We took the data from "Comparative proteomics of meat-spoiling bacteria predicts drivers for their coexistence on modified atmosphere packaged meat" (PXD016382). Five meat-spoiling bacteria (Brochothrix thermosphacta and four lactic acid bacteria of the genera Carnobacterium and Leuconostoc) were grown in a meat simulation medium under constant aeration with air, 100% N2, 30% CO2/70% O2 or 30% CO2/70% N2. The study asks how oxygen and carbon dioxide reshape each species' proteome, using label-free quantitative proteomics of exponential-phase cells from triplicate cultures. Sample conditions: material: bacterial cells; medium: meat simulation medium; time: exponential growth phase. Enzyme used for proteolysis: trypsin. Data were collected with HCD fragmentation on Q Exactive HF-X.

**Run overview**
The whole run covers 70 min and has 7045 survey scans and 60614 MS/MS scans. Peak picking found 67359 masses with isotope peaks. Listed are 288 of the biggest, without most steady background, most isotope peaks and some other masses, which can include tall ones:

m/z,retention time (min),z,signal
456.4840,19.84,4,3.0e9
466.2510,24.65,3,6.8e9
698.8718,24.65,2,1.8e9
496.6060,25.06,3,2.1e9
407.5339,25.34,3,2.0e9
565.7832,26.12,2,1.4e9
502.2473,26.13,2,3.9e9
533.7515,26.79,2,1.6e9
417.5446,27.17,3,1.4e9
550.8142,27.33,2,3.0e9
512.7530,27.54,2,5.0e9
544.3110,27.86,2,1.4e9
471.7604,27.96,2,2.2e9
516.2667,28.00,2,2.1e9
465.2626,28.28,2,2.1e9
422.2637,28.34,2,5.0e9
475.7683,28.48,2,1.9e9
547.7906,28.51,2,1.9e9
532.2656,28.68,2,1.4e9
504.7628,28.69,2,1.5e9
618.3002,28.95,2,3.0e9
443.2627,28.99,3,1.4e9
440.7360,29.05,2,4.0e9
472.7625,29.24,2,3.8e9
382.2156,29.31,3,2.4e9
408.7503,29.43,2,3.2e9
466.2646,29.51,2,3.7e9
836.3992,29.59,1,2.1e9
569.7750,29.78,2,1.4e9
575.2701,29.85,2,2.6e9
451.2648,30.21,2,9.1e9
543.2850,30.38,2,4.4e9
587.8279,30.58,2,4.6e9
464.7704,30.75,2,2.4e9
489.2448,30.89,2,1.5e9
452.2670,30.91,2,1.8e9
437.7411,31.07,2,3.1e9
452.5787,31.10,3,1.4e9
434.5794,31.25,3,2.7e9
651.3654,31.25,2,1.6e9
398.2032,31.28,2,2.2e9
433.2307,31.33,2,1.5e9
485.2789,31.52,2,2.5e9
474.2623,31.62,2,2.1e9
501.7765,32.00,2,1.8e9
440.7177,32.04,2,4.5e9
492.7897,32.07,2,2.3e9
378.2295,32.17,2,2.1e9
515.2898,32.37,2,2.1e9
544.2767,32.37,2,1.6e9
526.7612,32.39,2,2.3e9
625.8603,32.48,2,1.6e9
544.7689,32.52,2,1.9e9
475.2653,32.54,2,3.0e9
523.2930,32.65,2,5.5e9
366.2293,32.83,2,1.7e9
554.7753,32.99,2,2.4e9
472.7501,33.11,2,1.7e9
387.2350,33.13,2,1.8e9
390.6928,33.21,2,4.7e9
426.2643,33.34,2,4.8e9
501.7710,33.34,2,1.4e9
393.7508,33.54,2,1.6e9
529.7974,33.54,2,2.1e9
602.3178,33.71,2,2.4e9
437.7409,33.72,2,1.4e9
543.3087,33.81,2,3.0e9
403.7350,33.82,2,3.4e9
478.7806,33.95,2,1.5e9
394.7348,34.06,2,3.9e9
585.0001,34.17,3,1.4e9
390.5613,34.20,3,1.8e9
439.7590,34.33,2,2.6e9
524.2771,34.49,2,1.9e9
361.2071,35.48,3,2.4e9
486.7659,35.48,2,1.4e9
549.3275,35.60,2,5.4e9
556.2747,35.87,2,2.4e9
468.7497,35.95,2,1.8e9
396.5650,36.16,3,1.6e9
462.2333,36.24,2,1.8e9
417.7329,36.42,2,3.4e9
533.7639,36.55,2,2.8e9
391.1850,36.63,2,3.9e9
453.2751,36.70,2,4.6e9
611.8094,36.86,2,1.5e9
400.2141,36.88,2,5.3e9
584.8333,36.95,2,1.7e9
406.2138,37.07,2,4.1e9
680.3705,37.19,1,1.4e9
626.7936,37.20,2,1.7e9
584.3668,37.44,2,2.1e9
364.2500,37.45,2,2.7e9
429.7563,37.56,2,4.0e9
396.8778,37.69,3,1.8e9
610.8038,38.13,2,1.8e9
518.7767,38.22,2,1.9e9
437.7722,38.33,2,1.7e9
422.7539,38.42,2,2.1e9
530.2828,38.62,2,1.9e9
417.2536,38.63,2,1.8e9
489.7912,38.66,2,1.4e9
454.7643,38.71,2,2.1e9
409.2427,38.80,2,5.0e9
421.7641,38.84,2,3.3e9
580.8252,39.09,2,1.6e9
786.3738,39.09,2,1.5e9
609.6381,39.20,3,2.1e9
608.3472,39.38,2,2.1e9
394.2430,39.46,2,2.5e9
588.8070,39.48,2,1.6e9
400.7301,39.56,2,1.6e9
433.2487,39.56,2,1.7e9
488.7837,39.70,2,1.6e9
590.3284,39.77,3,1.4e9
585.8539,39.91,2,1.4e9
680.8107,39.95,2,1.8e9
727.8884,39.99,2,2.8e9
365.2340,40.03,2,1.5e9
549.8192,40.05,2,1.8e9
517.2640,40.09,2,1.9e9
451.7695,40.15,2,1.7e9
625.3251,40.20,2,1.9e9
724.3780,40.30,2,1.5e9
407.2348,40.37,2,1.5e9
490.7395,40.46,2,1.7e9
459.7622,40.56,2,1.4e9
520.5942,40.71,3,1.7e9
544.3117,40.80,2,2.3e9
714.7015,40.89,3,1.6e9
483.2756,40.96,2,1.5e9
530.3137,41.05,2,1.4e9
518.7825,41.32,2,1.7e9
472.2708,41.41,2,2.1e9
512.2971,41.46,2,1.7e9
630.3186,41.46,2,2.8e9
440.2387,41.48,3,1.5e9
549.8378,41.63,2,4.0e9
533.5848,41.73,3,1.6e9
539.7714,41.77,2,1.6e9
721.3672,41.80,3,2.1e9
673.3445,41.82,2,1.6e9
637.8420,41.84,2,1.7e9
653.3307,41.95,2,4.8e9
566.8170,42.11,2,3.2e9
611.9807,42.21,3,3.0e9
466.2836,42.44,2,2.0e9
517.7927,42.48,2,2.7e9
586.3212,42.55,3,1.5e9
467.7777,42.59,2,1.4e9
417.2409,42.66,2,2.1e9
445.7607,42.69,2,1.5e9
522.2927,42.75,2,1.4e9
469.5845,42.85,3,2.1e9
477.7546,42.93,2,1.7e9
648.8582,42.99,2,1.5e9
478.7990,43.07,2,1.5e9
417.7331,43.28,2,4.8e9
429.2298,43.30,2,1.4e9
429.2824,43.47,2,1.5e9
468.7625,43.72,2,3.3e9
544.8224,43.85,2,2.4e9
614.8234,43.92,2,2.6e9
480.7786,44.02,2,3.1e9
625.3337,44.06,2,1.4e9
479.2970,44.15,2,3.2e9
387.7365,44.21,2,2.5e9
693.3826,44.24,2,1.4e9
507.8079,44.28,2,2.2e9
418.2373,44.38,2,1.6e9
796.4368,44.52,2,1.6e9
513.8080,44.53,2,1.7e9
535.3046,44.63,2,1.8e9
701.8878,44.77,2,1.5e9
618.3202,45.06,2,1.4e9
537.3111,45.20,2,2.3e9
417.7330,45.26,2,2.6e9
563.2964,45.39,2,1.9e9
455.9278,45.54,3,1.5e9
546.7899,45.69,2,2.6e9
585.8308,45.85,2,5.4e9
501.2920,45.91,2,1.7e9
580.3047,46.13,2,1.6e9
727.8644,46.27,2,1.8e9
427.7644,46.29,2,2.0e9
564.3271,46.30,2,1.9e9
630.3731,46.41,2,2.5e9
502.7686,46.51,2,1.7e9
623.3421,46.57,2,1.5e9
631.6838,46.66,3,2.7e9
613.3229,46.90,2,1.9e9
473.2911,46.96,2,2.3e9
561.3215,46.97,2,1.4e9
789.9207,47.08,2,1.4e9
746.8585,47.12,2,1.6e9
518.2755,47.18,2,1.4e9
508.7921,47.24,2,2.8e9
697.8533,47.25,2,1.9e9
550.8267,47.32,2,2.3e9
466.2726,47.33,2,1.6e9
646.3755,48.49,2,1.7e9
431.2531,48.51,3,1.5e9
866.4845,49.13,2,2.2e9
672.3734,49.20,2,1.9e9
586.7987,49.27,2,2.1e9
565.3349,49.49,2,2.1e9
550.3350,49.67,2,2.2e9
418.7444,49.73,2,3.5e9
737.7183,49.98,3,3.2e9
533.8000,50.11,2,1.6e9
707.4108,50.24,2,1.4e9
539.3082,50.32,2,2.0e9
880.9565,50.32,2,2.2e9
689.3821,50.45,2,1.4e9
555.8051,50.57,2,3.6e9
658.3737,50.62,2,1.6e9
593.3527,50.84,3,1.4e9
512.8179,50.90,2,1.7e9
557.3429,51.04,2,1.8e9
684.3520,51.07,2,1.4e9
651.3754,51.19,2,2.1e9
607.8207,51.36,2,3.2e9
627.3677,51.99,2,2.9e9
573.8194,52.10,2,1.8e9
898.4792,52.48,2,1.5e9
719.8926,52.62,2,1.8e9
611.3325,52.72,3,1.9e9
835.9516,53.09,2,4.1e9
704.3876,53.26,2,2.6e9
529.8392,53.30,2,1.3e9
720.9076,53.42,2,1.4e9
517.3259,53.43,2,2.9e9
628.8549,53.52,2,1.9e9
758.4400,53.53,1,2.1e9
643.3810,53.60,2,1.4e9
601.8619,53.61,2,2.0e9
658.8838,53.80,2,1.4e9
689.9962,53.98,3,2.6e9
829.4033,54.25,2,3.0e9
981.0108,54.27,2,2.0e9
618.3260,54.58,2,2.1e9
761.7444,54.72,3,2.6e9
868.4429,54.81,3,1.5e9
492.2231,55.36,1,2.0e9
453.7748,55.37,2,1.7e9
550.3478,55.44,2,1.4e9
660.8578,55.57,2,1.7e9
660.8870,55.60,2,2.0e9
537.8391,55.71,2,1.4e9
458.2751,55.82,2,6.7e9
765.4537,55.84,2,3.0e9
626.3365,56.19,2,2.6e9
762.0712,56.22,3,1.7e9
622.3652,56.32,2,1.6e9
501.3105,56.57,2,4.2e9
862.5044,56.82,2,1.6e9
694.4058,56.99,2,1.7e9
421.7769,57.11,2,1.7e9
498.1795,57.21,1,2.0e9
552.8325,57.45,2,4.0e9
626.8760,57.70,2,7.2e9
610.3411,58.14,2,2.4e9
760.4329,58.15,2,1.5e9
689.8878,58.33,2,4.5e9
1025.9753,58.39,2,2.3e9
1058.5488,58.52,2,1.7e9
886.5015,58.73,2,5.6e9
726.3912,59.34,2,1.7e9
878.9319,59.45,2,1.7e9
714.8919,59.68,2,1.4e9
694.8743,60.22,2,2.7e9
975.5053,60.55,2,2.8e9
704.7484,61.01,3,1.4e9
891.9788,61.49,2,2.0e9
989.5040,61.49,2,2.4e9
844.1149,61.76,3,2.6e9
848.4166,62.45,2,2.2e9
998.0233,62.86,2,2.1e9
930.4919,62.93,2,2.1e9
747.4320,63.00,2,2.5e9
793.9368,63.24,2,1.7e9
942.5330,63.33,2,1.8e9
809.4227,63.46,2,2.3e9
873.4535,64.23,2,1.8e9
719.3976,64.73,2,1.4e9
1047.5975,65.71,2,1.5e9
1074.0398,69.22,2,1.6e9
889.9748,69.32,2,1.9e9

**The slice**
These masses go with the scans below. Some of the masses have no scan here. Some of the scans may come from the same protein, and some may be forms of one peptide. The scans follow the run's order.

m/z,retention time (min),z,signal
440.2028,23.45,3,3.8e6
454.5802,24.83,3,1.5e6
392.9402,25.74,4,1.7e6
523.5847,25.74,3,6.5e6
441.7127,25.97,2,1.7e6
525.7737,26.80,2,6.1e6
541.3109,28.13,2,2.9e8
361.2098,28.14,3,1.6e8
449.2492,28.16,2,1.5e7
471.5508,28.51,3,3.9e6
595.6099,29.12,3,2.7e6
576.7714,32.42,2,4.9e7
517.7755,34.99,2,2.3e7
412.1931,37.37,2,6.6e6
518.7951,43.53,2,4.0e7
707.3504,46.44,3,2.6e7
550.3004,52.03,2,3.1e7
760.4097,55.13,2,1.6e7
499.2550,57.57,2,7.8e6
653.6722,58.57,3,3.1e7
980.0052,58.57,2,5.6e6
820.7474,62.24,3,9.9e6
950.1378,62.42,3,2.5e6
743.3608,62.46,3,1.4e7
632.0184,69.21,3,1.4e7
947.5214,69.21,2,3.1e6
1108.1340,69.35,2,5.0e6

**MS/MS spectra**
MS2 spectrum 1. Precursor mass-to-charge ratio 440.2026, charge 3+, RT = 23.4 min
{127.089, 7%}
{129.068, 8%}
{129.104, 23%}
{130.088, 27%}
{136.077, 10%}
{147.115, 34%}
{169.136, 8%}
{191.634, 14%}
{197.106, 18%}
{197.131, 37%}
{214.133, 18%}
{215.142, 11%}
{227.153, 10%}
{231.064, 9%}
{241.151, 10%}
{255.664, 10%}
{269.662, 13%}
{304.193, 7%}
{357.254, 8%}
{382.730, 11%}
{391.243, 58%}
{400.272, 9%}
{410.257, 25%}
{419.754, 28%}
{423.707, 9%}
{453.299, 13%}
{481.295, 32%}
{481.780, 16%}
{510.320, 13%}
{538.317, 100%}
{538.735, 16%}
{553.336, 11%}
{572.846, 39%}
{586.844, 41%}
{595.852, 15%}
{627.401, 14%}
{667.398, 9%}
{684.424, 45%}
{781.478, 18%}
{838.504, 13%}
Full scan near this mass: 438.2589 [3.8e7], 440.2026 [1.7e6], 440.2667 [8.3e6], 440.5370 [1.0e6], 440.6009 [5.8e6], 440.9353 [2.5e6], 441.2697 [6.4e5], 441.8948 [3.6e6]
Best hit: EIDDDDDTPKR
How sure: 0.40
Lower-ranked matches: none of these 0.60
Ions assigned:
| m/z | ion |
|---|---|
| 215.14 | a2 |
| 400.27 | y3 |
| 423.71 | y7^2+ |
| 538.74 | y9^2+ |

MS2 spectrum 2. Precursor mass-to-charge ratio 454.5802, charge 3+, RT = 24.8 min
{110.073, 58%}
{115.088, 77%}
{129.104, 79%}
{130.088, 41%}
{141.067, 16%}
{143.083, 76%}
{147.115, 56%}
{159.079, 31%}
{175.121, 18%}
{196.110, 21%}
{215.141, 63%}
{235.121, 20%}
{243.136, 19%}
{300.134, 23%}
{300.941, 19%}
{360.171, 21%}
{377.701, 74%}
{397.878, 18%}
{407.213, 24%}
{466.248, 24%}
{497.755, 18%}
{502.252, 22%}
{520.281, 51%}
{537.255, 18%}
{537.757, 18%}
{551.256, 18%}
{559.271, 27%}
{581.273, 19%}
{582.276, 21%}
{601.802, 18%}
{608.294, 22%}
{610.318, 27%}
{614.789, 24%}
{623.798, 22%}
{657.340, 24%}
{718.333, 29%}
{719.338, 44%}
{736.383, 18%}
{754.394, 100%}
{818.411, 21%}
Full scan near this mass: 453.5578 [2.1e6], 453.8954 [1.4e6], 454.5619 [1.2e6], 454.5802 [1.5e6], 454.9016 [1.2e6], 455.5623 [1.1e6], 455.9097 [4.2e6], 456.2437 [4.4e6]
Best hit: unassigned

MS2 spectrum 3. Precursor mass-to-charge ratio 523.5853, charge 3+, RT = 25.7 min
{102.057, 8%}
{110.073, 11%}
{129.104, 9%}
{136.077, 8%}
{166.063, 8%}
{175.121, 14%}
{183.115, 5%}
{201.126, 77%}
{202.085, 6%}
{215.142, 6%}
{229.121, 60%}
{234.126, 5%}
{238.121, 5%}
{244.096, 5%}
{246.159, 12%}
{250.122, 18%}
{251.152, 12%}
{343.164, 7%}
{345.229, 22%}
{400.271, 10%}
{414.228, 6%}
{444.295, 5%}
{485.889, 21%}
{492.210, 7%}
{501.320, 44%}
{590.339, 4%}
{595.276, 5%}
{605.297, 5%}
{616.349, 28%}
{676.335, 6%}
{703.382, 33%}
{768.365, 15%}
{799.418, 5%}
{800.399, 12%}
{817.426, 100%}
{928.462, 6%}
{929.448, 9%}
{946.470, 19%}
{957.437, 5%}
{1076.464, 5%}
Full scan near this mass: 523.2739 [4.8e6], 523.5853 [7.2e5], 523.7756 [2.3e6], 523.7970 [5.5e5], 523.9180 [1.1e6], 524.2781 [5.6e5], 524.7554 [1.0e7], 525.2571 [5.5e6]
Best hit: IHEIDDDDDTPKR
How sure: 0.99
Ions assigned:
| m/z | ion |
|---|---|
| 102.06 | Imm-E |
| 110.07 | Imm-H |
| 175.12 | y1 |
| 251.15 | b2 |
| 400.27 | y3 |
| 485.89 | y12^3+ |
| 501.32 | y4 |
| 595.28 | y10^2+ |
| 616.35 | y5 |
| 1076.46 | y9 |

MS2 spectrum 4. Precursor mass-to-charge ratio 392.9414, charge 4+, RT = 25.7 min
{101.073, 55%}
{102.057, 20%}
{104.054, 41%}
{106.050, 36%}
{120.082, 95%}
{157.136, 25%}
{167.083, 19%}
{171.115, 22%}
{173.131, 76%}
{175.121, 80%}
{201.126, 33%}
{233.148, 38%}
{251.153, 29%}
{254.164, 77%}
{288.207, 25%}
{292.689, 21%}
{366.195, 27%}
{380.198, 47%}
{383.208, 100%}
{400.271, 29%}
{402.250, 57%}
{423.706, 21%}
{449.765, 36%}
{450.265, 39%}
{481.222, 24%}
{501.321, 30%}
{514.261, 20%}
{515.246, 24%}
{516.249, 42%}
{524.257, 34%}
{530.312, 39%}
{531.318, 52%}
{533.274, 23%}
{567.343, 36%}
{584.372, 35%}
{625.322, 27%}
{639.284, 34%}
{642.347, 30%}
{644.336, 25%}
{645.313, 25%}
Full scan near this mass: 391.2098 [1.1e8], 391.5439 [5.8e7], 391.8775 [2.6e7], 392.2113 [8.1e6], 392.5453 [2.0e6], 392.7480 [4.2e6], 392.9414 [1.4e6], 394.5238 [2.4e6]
The same neutral mass as scan 3, in a different charge state and at about the same time. Shared peaks include that scan's b2, y1, y3 and y4.
Best hit: IHEIDDDDDTPKR
How sure: 0.99
Ions assigned:
| m/z | ion |
|---|---|
| 102.06 | Imm-E |
| 175.12 | y1 |
| 251.15 | b2 |
| 366.20 | y6^2+ |
| 380.20 | b3 |
| 400.27 | y3 |
| 423.71 | y7^2+ |
| 481.22 | y8^2+ |
| 501.32 | y4 |

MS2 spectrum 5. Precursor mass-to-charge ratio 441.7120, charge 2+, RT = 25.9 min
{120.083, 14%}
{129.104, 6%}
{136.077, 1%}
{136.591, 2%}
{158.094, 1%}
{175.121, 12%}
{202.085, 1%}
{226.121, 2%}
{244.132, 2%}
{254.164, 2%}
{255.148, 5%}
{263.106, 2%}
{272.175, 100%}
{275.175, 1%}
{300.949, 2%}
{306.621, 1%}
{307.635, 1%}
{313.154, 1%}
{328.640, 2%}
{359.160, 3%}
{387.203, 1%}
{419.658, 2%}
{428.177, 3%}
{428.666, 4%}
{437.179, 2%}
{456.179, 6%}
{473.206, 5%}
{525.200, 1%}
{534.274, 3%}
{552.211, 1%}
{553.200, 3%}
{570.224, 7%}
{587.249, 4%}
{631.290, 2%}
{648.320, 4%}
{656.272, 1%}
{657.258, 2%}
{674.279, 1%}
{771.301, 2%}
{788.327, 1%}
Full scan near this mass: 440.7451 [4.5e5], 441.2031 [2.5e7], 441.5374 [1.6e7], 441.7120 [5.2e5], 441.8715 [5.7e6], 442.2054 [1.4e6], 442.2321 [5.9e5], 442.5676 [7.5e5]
Best hit: no reliable match

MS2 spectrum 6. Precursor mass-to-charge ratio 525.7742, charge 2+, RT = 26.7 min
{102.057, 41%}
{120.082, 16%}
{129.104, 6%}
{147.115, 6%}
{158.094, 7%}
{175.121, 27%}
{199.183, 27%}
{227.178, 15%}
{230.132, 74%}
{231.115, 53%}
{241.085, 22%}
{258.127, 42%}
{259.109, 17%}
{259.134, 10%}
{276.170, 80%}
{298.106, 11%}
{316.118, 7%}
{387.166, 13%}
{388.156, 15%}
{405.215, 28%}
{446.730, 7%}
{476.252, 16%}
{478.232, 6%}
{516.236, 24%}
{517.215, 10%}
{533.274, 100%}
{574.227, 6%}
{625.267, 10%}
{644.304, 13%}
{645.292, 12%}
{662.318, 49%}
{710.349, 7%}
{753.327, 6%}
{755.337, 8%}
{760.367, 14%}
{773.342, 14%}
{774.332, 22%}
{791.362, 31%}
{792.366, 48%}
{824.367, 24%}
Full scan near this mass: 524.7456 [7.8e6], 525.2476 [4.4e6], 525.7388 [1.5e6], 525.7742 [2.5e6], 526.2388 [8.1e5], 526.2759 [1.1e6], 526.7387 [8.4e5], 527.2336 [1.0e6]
Best hit: LLAQM[Oxidation]SSER
How sure: 0.90
Ions assigned:
| m/z | ion |
|---|---|
| 102.06 | Imm-E |
| 158.09 | y1-17 |
| 175.12 | y1 |
| 199.18 | a2 |
| 227.18 | b2 |
| 478.23 | y4 |
| 625.27 | y5 |
| 753.33 | y6 |
| 760.37 | y7-64 |
| 824.37 | y7 |

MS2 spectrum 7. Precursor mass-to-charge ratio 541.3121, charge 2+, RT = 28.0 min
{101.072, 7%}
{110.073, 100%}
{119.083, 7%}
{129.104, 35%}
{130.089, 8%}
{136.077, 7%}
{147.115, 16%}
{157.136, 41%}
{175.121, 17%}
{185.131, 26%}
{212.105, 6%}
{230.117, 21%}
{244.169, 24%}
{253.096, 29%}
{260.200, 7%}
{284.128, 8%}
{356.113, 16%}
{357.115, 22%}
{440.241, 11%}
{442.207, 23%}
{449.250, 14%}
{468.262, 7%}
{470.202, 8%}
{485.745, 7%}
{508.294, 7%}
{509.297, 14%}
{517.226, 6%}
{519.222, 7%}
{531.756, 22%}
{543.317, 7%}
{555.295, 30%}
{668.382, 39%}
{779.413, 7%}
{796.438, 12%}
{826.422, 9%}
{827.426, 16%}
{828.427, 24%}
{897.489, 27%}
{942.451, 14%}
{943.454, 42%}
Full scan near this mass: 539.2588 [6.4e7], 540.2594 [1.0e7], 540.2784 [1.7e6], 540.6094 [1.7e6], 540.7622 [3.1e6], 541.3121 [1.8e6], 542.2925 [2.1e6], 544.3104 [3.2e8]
Best hit: ALTQLSSHPK
How sure: 0.99
Ions assigned:
| m/z | ion |
|---|---|
| 101.07 | Imm-Q |
| 110.07 | Imm-H |
| 129.10 | y1-18 |
| 130.09 | y1-17 |
| 147.12 | y1 |
| 157.14 | a2 |
| 185.13 | b2 |
| 212.11 | TQ-18 internal |
| 230.12 | TQ internal |
| 244.17 | y2 |
| 440.24 | y8-18^2+ |
| 449.25 | y8^2+ |
| 468.26 | y4 |
| 555.30 | y5 |
| 668.38 | y6 |
| 779.41 | y7-17 |
| 796.44 | y7 |
| 897.49 | y8 |

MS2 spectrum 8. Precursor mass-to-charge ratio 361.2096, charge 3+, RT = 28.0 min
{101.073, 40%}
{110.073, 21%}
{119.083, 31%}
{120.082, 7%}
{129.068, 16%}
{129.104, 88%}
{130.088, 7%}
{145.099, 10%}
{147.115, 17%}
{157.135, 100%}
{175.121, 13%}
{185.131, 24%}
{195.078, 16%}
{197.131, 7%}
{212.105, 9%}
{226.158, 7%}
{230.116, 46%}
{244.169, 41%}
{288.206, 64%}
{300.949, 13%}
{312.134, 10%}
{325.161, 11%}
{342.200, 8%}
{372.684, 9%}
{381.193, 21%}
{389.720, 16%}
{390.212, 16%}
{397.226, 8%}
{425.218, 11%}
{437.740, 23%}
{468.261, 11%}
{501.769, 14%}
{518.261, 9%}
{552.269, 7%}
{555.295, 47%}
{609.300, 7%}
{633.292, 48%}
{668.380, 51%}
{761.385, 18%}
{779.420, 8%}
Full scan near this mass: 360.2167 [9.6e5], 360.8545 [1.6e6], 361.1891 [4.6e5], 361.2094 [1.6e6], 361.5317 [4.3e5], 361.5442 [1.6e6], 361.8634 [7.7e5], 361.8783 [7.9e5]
The same neutral mass as scan 7, in a different charge state and at about the same time. Recurring here: scan 7's b2, y1, y2, y4, y5 and y6.
Best hit: ALTQLSSHPK
How sure: 0.99
Ions assigned:
| m/z | ion |
|---|---|
| 101.07 | Imm-Q |
| 110.07 | Imm-H |
| 129.10 | y1-18 |
| 130.09 | y1-17 |
| 147.12 | y1 |
| 157.14 | a2 |
| 185.13 | b2 |
| 226.16 | y2-18 |
| 244.17 | y2 |
| 312.13 | SSH internal |
| 389.72 | y7-18^2+ |
| 390.21 | y7-17^2+ |
| 425.22 | LSSH internal |
| 468.26 | y4 |
| 555.30 | y5 |
| 668.38 | y6 |
| 779.42 | y7-17 |

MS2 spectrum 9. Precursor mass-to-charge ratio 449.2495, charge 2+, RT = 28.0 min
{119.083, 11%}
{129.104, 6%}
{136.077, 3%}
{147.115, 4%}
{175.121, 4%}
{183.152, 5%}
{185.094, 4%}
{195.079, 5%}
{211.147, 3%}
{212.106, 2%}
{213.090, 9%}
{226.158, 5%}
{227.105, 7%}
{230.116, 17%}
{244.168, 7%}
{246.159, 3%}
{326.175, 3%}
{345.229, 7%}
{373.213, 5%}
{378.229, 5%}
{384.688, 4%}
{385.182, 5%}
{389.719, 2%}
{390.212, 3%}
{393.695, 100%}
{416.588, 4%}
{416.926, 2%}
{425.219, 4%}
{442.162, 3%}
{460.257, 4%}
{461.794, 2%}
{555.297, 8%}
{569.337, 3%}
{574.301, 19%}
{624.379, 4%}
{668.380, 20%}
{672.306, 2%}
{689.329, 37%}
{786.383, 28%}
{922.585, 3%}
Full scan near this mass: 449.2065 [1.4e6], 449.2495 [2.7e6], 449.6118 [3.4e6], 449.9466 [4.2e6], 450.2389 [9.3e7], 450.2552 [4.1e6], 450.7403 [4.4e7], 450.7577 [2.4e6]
Against scan 8, the neutral mass is about 184.12 Da lighter. The two peak together, so the shorter may have broken off the longer in the ion source. Recurring here: scan 8's y1, y2, y5 and y6.
Best hit: TQLSSHPK
How sure: 0.98
Ions assigned:
| m/z | ion |
|---|---|
| 129.10 | y1-18 |
| 147.12 | y1 |
| 212.11 | b2-18 |
| 213.09 | b2-17 |
| 226.16 | y2-18 |
| 230.12 | b2 |
| 244.17 | y2 |
| 326.18 | b3-17 |
| 389.72 | y7-18^2+ |
| 390.21 | y7-17^2+ |
| 555.30 | y5 |
| 668.38 | y6 |

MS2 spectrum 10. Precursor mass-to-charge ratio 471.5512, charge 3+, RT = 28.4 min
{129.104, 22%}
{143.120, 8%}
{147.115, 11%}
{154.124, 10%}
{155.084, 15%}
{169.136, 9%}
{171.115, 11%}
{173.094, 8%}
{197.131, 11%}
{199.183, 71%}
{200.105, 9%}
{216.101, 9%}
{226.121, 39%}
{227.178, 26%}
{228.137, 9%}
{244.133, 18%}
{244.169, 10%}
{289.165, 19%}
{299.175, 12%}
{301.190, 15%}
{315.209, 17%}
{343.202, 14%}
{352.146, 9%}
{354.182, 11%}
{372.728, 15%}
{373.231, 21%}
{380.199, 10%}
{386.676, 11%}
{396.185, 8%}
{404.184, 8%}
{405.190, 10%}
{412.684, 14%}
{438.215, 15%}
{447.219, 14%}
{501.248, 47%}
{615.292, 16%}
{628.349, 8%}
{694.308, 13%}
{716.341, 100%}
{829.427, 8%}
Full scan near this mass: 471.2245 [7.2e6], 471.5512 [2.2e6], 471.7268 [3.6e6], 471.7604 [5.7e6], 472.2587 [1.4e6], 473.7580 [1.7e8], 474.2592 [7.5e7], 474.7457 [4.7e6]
Best hit: none found

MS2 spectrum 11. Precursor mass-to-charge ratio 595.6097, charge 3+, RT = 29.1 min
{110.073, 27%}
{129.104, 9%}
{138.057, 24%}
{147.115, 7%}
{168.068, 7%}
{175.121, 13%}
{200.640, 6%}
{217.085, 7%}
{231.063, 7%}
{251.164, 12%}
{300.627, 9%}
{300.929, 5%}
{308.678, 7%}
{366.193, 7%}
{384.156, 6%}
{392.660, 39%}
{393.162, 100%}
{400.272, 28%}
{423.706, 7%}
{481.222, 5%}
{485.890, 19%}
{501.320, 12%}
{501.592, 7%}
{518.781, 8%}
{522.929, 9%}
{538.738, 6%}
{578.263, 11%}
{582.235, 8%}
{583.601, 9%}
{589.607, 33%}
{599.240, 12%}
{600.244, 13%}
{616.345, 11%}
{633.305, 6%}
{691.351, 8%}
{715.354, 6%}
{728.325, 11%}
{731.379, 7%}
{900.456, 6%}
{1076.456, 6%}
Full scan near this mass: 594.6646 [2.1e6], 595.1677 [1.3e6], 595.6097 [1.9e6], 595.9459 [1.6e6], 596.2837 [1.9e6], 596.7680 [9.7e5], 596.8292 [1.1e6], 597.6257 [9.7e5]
Compared with scan 4, this peptide measures about 216.07 Da heavier. Recurring here: scan 4's y1, y3, y4, y6^2+, y7^2+ and y8^2+.
Best hit: ESIHEIDDDDDTPKR
How sure: 0.99
Ions assigned:
| m/z | ion |
|---|---|
| 110.07 | Imm-H |
| 175.12 | y1 |
| 200.64 | y3^2+ |
| 217.09 | b2 |
| 231.06 | DD internal |
| 251.16 | y4^2+ |
| 308.68 | y5^2+ |
| 366.19 | y6^2+ |
| 400.27 | y3 |
| 423.71 | y7^2+ |
| 481.22 | y8^2+ |
| 485.89 | y12^3+ |
| 501.32 | y4 |
| 538.74 | y9^2+ |
| 578.26 | b5-18 |
| 589.61 | p-18^3+ |
| 616.35 | y5 |
| 691.35 | b6-18 |
| 728.33 | y12^2+ |
| 731.38 | y6 |
| 1076.46 | y9 |

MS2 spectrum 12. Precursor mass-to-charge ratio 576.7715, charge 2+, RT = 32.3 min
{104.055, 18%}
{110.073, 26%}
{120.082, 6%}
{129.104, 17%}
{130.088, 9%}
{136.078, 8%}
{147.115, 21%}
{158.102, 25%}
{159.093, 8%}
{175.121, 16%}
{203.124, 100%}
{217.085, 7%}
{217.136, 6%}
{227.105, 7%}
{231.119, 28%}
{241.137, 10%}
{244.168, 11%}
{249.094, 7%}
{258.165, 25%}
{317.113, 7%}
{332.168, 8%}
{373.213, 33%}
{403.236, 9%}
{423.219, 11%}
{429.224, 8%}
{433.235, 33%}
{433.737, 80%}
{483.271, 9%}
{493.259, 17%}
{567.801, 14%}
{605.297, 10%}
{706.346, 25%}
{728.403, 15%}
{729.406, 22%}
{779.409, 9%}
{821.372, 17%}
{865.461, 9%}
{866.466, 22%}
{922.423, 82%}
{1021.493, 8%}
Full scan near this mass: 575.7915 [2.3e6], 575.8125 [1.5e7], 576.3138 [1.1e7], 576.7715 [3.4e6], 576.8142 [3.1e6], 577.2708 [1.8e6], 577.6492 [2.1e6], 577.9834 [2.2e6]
Best hit: MVTDTSDIDR
How sure: 0.99
Ions assigned:
| m/z | ion |
|---|---|
| 104.06 | Imm-M |
| 175.12 | y1 |
| 203.12 | a2 |
| 231.12 | b2 |
| 332.17 | b3 |
| 403.24 | y3 |
| 605.30 | y5 |
| 706.35 | y6 |
| 821.37 | y7 |
| 922.42 | y8 |
| 1021.49 | y9 |

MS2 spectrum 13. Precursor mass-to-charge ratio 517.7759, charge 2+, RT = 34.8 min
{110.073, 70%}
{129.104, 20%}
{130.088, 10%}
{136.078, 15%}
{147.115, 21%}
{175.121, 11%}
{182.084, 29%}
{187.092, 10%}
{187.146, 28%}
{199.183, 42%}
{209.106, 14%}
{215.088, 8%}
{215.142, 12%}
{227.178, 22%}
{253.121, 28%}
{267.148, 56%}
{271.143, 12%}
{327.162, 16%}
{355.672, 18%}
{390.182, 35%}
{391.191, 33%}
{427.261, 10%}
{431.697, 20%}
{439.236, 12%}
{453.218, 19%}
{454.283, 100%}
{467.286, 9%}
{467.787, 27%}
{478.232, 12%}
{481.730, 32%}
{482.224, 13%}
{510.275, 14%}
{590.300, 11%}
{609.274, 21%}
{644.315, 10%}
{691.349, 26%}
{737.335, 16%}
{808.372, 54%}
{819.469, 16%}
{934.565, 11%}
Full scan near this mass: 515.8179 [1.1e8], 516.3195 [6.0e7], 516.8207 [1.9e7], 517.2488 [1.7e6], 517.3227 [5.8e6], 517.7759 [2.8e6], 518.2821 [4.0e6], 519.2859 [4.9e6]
Against scan 6, this peptide measures about 16.00 Da lighter. The peaks in common include scan 6's b2, y1 and y4. Shifted by that mass: that scan's y5 to 609.27, y6 to 737.34, y7 to 808.37.
Best hit: LLAQMSSER
How sure: 0.99
Ions assigned:
| m/z | ion |
|---|---|
| 175.12 | y1 |
| 199.18 | a2 |
| 227.18 | b2 |
| 478.23 | y4 |
| 609.27 | y5 |
| 737.34 | y6 |
| 808.37 | y7 |

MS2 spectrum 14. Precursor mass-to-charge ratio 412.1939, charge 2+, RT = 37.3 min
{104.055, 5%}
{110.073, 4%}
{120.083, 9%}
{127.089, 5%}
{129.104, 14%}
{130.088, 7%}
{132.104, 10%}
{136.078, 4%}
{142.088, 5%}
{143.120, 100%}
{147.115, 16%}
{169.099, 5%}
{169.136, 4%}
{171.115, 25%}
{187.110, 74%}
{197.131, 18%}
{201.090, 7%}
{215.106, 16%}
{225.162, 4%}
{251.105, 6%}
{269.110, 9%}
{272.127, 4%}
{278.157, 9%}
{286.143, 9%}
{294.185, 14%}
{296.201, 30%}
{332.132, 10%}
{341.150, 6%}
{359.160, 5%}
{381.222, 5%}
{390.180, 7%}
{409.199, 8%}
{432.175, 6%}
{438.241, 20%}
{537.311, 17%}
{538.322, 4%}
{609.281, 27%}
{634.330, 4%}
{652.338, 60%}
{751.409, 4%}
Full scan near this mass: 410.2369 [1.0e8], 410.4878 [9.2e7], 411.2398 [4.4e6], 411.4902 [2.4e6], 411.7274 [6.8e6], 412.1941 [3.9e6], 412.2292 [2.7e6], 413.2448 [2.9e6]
Best hit: DVAEMMK
How sure: 0.99
Ions assigned:
| m/z | ion |
|---|---|
| 104.06 | Imm-M |
| 129.10 | y1-18 |
| 130.09 | y1-17 |
| 147.12 | y1 |
| 187.11 | a2 |
| 215.11 | b2 |
| 278.16 | y2 |
| 286.14 | b3 |
| 332.13 | AEM internal |
| 409.20 | y3 |
| 609.28 | y5 |

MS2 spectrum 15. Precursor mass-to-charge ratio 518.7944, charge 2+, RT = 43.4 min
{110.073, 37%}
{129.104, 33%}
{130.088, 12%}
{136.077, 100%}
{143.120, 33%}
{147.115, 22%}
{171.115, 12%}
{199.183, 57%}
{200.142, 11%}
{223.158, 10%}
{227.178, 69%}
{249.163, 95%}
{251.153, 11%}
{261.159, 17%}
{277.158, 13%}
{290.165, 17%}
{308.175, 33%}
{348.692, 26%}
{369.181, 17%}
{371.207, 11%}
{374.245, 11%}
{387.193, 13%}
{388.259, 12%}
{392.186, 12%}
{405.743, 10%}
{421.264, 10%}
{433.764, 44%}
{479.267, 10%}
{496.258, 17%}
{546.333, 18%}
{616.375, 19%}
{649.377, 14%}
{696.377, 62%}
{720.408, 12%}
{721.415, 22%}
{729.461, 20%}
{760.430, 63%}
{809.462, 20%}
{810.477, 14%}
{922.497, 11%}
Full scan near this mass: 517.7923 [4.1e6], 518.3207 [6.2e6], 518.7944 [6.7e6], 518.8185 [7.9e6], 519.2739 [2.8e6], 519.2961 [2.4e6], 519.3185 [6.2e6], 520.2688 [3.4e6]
Best hit: YIDVTALNK
How sure: 0.99
Ions assigned:
| m/z | ion |
|---|---|
| 129.10 | y1-18 |
| 130.09 | y1-17 |
| 136.08 | Imm-Y |
| 147.12 | y1 |
| 249.16 | a2 |
| 261.16 | y2 |
| 277.16 | b2 |
| 374.25 | y3 |
| 387.19 | DVTA internal |
| 392.19 | b3 |
| 546.33 | y5 |
| 760.43 | y7 |

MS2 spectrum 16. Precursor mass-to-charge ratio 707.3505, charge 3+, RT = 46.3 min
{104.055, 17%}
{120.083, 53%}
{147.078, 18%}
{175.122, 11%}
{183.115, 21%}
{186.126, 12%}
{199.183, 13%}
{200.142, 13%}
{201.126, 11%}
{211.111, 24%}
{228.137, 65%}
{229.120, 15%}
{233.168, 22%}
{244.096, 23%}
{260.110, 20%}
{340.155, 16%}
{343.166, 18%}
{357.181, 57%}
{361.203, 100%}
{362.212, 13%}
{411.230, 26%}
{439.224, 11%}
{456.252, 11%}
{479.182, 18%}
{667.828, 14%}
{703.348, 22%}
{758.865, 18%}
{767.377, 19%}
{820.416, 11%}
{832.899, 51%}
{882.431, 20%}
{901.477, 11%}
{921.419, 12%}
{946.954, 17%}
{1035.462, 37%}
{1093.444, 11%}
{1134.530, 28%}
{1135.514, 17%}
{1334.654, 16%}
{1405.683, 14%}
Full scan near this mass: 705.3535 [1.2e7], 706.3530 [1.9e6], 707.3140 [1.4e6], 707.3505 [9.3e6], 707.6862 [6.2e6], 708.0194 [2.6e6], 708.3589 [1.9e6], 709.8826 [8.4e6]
Best hit: LNEVMQASLVNSDDKDWR
How sure: 0.99
Ions assigned:
| m/z | ion |
|---|---|
| 104.06 | Imm-M |
| 175.12 | y1 |
| 183.12 | SL-18 internal |
| 200.14 | a2 |
| 201.13 | SL internal |
| 211.11 | b2-17 |
| 228.14 | b2 |
| 229.12 | EV internal |
| 244.10 | NE internal |
| 260.11 | MQ internal |
| 340.16 | b3-17 |
| 343.17 | NEV internal |
| 357.18 | b3 |
| 361.20 | y2 |
| 439.22 | b4-17 |
| 456.25 | b4 |
| 667.83 | y11^2+ |
| 703.35 | y12^2+ |
| 758.87 | y13-17^2+ |
| 767.38 | y13^2+ |
| 832.90 | y14^2+ |
| 882.43 | y15^2+ |
| 921.42 | y7 |
| 946.95 | y16^2+ |
| 1035.46 | y8 |
| 1134.53 | y9 |
| 1334.65 | y11 |
| 1405.68 | y12 |

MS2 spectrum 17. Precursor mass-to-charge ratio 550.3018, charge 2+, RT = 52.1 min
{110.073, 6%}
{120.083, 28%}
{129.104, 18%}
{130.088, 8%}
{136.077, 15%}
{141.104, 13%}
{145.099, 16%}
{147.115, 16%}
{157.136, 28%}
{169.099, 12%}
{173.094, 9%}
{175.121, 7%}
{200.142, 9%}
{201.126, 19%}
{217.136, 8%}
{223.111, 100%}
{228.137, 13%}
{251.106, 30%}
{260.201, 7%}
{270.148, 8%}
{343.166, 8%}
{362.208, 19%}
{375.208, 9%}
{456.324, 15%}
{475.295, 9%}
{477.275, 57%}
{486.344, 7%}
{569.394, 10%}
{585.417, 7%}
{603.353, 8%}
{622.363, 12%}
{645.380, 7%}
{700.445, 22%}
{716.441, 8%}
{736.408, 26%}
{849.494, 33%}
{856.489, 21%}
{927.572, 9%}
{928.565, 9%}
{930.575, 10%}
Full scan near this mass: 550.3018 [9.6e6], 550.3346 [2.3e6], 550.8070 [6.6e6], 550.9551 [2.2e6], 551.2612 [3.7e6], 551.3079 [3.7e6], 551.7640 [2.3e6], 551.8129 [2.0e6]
Best hit: SYLNFLSQK
How sure: 0.99
Ions assigned:
| m/z | ion |
|---|---|
| 120.08 | Imm-F |
| 129.10 | y1-18 |
| 130.09 | y1-17 |
| 136.08 | Imm-Y |
| 147.12 | y1 |
| 200.14 | LN-28 internal |
| 201.13 | LS internal |
| 223.11 | a2 |
| 228.14 | LN internal |
| 251.11 | b2 |
| 362.21 | y3 |
| 375.21 | LNF internal |
| 475.30 | y4 |
| 622.36 | y5 |
| 736.41 | y6 |
| 849.49 | y7 |

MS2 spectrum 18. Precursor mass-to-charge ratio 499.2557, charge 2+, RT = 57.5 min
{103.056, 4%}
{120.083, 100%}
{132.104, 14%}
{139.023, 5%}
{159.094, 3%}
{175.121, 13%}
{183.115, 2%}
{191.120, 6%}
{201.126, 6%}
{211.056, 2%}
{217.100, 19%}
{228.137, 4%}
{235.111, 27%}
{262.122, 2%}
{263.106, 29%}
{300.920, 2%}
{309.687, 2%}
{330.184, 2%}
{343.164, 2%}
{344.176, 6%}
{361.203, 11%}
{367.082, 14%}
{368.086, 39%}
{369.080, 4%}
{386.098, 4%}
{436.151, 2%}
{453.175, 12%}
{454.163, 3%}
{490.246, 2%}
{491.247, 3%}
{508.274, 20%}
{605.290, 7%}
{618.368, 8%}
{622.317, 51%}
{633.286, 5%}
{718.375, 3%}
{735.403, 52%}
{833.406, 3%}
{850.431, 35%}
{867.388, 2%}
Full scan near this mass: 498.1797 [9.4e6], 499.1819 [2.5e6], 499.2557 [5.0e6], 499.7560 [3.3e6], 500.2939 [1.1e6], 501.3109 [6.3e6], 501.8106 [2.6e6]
Best hit: FDINFWR
How sure: 0.99
Ions assigned:
| m/z | ion |
|---|---|
| 120.08 | Imm-F |
| 159.09 | Imm-W |
| 175.12 | y1 |
| 228.14 | IN internal |
| 235.11 | a2 |
| 262.12 | NF internal |
| 263.11 | b2 |
| 343.16 | DIN internal |
| 344.18 | y2-17 |
| 361.20 | y2 |
| 490.25 | p-18^2+ |
| 491.25 | y3-17 |
| 508.27 | y3 |
| 605.29 | y4-17 |
| 622.32 | y4 |
| 718.38 | y5-17 |
| 735.40 | y5 |
| 833.41 | y6-17 |
| 850.43 | y6 |

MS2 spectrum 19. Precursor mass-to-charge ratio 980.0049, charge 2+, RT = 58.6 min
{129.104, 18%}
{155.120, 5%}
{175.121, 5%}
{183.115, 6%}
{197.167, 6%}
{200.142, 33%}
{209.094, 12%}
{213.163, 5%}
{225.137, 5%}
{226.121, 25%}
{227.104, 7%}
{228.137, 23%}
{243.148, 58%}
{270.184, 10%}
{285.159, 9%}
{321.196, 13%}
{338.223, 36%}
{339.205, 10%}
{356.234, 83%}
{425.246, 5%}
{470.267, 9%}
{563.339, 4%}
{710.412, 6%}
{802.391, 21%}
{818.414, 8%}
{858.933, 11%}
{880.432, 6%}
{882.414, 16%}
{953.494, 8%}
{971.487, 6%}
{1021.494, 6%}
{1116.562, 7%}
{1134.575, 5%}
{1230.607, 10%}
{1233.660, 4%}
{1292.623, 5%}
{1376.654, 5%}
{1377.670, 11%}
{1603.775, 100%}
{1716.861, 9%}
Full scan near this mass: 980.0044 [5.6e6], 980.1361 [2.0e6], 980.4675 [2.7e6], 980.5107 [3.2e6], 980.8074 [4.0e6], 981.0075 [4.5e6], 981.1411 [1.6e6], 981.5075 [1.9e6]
Best hit: NKLPEFNYNEFAGFLR
How sure: 0.99
Ions assigned:
| m/z | ion |
|---|---|
| 175.12 | y1 |
| 209.09 | PE-18 internal |
| 225.14 | b2-18 |
| 226.12 | b2-17 |
| 227.10 | PE internal |
| 243.15 | b2 |
| 338.22 | b3-18 |
| 339.21 | b3-17 |
| 356.23 | b3 |
| 563.34 | y5 |
| 710.41 | y6 |
| 802.39 | y13^2+ |
| 858.93 | y14^2+ |
| 953.49 | y8 |
| 971.49 | p-17^2+ |
| 1116.56 | y9 |
| 1230.61 | y10 |
| 1377.67 | y11 |
| 1603.78 | y13 |
| 1716.86 | y14 |

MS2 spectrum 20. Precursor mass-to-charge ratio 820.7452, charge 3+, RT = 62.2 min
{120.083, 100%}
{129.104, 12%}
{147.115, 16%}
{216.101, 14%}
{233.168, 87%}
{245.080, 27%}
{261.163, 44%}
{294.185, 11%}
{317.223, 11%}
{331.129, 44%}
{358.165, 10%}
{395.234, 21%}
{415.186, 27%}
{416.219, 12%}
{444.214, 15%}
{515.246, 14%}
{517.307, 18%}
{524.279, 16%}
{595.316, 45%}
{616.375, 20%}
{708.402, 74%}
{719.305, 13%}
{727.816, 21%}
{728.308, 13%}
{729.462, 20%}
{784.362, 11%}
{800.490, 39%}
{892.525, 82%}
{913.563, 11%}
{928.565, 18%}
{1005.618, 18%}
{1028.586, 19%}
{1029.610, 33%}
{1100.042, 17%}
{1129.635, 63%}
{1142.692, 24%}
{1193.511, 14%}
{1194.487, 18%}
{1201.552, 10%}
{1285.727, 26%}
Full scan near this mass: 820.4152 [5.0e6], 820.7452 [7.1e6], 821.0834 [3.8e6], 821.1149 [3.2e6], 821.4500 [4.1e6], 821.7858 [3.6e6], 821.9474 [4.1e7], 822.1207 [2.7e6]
Best hit: FLSENEKDDDFNLAIIAETFK with an M+1 precursor
How sure: 0.95
Ions assigned:
| m/z | ion |
|---|---|
| 120.08 | Imm-F |
| 129.10 | y1-18 |
| 147.12 | y1 |
| 233.17 | a2 |
| 261.16 | b2 |
| 294.19 | y2 |
| 331.13 | SEN internal |
| 395.23 | y3 |
| 444.21 | LSEN internal |
| 524.28 | y4 |
| 595.32 | y5 |
| 708.40 | y6 |
| 719.31 | b12-17^2+ |
| 727.82 | b12^2+ |
| 784.36 | b13^2+ |
| 892.53 | y8 |
| 1005.62 | y9 |
| 1100.04 | y19^2+ |
| 1193.51 | b10 |

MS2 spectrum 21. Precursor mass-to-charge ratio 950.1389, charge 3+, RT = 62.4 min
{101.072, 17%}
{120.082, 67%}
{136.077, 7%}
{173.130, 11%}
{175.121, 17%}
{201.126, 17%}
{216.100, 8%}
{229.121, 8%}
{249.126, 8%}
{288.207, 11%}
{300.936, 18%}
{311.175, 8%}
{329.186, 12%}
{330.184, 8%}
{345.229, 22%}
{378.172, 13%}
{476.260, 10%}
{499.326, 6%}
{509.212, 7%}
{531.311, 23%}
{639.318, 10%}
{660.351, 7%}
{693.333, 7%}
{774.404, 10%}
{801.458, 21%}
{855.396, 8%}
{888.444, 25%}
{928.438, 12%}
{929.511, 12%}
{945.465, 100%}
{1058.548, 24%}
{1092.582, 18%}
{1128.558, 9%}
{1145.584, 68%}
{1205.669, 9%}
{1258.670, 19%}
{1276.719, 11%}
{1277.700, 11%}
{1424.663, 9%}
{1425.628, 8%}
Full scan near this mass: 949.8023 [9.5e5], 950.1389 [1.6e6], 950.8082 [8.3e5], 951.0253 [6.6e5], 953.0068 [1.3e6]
Best hit: LSQFYTDLNTDGSFISLGNNEWGLR with an M+1 precursor
How sure: 0.95
Ions assigned:
| m/z | ion |
|---|---|
| 101.07 | Imm-Q |
| 120.08 | Imm-F |
| 136.08 | Imm-Y |
| 173.13 | a2 |
| 175.12 | y1 |
| 201.13 | b2 |
| 216.10 | SQ internal |
| 229.12 | DL internal |
| 288.21 | y2 |
| 311.18 | b3-18 |
| 329.19 | b3 |
| 345.23 | y3 |
| 476.26 | b4 |
| 531.31 | y4 |
| 639.32 | b5 |
| 660.35 | y5 |
| 774.40 | y6 |
| 855.40 | b7 |
| 888.44 | y7 |
| 928.44 | y8-17 |
| 945.47 | y8 |
| 1058.55 | y9 |
| 1128.56 | y10-17 |
| 1145.58 | y10 |
| 1258.67 | y11 |
| 1424.66 | b13-18 |
| 1425.63 | b13-17 |

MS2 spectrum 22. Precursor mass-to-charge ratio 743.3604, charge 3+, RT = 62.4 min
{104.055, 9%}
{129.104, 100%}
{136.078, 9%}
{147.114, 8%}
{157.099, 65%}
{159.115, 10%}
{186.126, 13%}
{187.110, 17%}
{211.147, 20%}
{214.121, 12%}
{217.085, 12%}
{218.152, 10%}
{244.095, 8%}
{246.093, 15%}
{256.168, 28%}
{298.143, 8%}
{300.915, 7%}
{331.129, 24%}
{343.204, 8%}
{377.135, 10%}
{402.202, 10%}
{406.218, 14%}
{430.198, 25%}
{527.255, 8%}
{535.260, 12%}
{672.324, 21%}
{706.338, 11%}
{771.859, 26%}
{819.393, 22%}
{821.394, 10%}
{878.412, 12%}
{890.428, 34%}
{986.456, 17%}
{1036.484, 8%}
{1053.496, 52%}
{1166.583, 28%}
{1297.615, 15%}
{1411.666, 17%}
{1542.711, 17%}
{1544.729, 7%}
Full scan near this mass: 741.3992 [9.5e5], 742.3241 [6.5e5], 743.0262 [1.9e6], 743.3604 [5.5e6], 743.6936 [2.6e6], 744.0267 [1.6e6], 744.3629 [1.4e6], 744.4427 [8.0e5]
Best hit: GVVSENVMNMLYAFHEGMAK with an M+1 precursor
How sure: 0.99
Ions assigned:
| m/z | ion |
|---|---|
| 104.06 | Imm-M |
| 129.10 | a2 |
| 136.08 | Imm-Y |
| 147.11 | y1 |
| 157.10 | b2 |
| 159.12 | VS-28 internal |
| 186.13 | NV-28 internal |
| 187.11 | VS internal |
| 214.12 | NV internal |
| 217.09 | SE internal |
| 218.15 | y2 |
| 244.10 | EN internal |
| 246.09 | MN internal |
| 256.17 | b3 |
| 331.13 | SEN internal |
| 343.20 | b4 |
| 377.14 | MNM internal |
| 406.22 | y4 |
| 430.20 | VSEN internal |
| 527.26 | y9^2+ |
| 535.26 | y5 |
| 672.32 | y6 |
| 706.34 | y12^2+ |
| 771.86 | y13^2+ |
| 819.39 | y7 |
| 821.39 | y14^2+ |
| 878.41 | y15^2+ |
| 890.43 | y8 |
| 986.46 | y17^2+ |
| 1053.50 | y9 |
| 1166.58 | y10 |
| 1297.62 | y11 |
| 1411.67 | y12 |
| 1542.71 | y13 |

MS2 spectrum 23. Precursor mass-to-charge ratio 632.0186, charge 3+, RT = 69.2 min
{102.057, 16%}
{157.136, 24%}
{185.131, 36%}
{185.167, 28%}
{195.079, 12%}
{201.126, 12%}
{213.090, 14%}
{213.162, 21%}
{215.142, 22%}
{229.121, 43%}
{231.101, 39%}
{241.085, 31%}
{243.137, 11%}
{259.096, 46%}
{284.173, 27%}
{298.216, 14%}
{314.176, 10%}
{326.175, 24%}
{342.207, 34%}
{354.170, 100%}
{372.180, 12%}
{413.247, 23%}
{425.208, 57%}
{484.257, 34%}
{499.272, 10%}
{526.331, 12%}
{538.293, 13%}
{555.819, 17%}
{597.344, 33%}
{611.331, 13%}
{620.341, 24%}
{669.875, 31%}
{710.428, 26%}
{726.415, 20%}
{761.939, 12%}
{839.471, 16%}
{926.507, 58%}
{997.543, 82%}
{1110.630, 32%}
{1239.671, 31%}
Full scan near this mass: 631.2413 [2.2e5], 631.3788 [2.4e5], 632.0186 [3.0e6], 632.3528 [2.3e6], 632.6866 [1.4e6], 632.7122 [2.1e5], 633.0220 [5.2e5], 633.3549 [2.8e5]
Best hit: EELALVEIASEILAEHK
How sure: 0.99
Ions assigned:
| m/z | ion |
|---|---|
| 102.06 | a1 |
| 157.14 | LA-28 internal |
| 185.13 | LA internal |
| 185.17 | LV-28 internal |
| 201.13 | VE-28 internal |
| 213.16 | LV internal |
| 215.14 | EL-28 internal |
| 229.12 | VE internal |
| 231.10 | a2 |
| 241.09 | b2-18 |
| 243.14 | EL internal |
| 259.10 | b2 |
| 284.17 | y2 |
| 298.22 | LAL internal |
| 314.18 | ELA internal |
| 342.21 | LVE internal |
| 354.17 | b3-18 |
| 372.18 | b3 |
| 413.25 | ALVE internal |
| 425.21 | b4-18 |
| 484.26 | y4 |
| 499.27 | y9^2+ |
| 538.29 | b5-18 |
| 555.82 | y10^2+ |
| 597.34 | y5 |
| 611.33 | y11-18^2+ |
| 620.34 | y11^2+ |
| 669.88 | y12^2+ |
| 710.43 | y6 |
| 726.42 | y13^2+ |
| 761.94 | y14^2+ |
| 839.47 | y7 |
| 926.51 | y8 |
| 997.54 | y9 |
| 1110.63 | y10 |
| 1239.67 | y11 |

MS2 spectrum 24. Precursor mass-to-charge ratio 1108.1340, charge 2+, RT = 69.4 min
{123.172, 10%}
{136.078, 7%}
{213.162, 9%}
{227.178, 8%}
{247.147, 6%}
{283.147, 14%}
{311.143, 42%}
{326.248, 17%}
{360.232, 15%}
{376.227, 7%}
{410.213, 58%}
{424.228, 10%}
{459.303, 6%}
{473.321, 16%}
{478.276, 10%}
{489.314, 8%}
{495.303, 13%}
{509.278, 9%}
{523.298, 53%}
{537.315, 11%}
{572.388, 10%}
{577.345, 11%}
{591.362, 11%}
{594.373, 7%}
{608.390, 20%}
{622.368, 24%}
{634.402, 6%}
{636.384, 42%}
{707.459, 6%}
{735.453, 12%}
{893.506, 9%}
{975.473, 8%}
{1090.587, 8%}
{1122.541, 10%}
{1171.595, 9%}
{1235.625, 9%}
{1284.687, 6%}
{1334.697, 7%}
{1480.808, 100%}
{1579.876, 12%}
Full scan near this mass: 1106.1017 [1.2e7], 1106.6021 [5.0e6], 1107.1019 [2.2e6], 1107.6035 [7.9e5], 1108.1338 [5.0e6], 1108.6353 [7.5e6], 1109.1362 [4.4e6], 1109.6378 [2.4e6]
Best hit: YFVLLVPVLYDMQQFIVK
How sure: 0.99
Ions assigned:
| m/z | ion |
|---|---|
| 136.08 | Imm-Y |
| 213.16 | VL internal |
| 227.18 | LL internal |
| 247.15 | FV internal |
| 283.15 | a2 |
| 311.14 | b2 |
| 326.25 | VLL internal |
| 360.23 | FVL internal |
| 376.23 | VLY internal |
| 410.21 | b3 |
| 473.32 | FVLL internal |
| 489.31 | y4-17 |
| 495.30 | a4 |
| 523.30 | b4 |
| 608.39 | a5 |
| 634.40 | y5 |
| 636.38 | b5 |
| 707.46 | a6 |
| 735.45 | b6 |
| 893.51 | y7 |
| 1171.60 | y9 |
| 1284.69 | y10 |
| 1480.81 | y12 |
| 1579.88 | y13 |

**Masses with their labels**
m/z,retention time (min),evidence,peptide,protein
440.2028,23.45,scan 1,EIDDDDDTPKR (only a guess),"rpoE, if the peptide is right"
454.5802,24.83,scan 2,unlabelled,-
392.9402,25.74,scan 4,IHEIDDDDDTPKR,rpoE
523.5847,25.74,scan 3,IHEIDDDDDTPKR,rpoE
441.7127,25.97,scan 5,unlabelled,-
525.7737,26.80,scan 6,LLAQM[Oxidation]SSER,Metaphase chromosome protein 1 (A0A9Q3SXT5)
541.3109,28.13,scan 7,ALTQLSSHPK,rpoE
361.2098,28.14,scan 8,ALTQLSSHPK,rpoE
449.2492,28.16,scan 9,TQLSSHPK,rpoE
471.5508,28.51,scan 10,unlabelled,-
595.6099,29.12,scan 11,ESIHEIDDDDDTPKR,rpoE
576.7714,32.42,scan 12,MVTDTSDIDR,Metaphase chromosome protein 1 (A0A9Q3SXT5)
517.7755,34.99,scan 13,LLAQMSSER,Metaphase chromosome protein 1 (A0A9Q3SXT5)
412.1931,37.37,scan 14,DVAEMMK,Metaphase chromosome protein 1 (A0A9Q3SXT5)
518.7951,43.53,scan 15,YIDVTALNK,Metaphase chromosome protein 1 (A0A9Q3SXT5)
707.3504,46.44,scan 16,LNEVMQASLVNSDDKDWR,Metaphase chromosome protein 1 (A0A9Q3SXT5)
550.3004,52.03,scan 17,SYLNFLSQK,Metaphase chromosome protein 1 (A0A9Q3SXT5)
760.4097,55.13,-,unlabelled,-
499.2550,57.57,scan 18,FDINFWR,Metaphase chromosome protein 1 (A0A9Q3SXT5)
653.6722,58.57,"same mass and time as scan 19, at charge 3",NKLPEFNYNEFAGFLR,Metaphase chromosome protein 1 (A0A9Q3SXT5)
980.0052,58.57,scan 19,NKLPEFNYNEFAGFLR,Metaphase chromosome protein 1 (A0A9Q3SXT5)
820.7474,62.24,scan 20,FLSENEKDDDFNLAIIAETFK with an M+1 precursor,Metaphase chromosome protein 1 (A0A9Q3SXT5)
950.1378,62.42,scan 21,LSQFYTDLNTDGSFISLGNNEWGLR with an M+1 precursor,rpoE
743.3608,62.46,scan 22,GVVSENVMNMLYAFHEGMAK with an M+1 precursor,Metaphase chromosome protein 1 (A0A9Q3SXT5)
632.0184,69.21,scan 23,EELALVEIASEILAEHK,rpoE
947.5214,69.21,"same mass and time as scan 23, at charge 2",EELALVEIASEILAEHK,rpoE
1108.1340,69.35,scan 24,YFVLLVPVLYDMQQFIVK,Metaphase chromosome protein 1 (A0A9Q3SXT5)

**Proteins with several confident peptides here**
- Scans 3, 4, 7, 8, 9, 11, 21 and 23: 6 peptides of Probable DNA-directed RNA polymerase subunit delta (rpoE, A0AB35G128). These scans cover residues 2-28, 55-79 and 89-103 of its 193 residues. Scan 1 may belong here too.
- Scans 6, 12, 13, 14, 15, 16, 17, 18, 19, 20, 22 and 24: 11 peptides of Metaphase chromosome protein 1 (C122C_1008, A0A9Q3SXT5). These scans cover residues 25-40, 88-123, 138-144, 162-168, 180-200, 247-266, 308-316 and 325-352 of its 357 residues.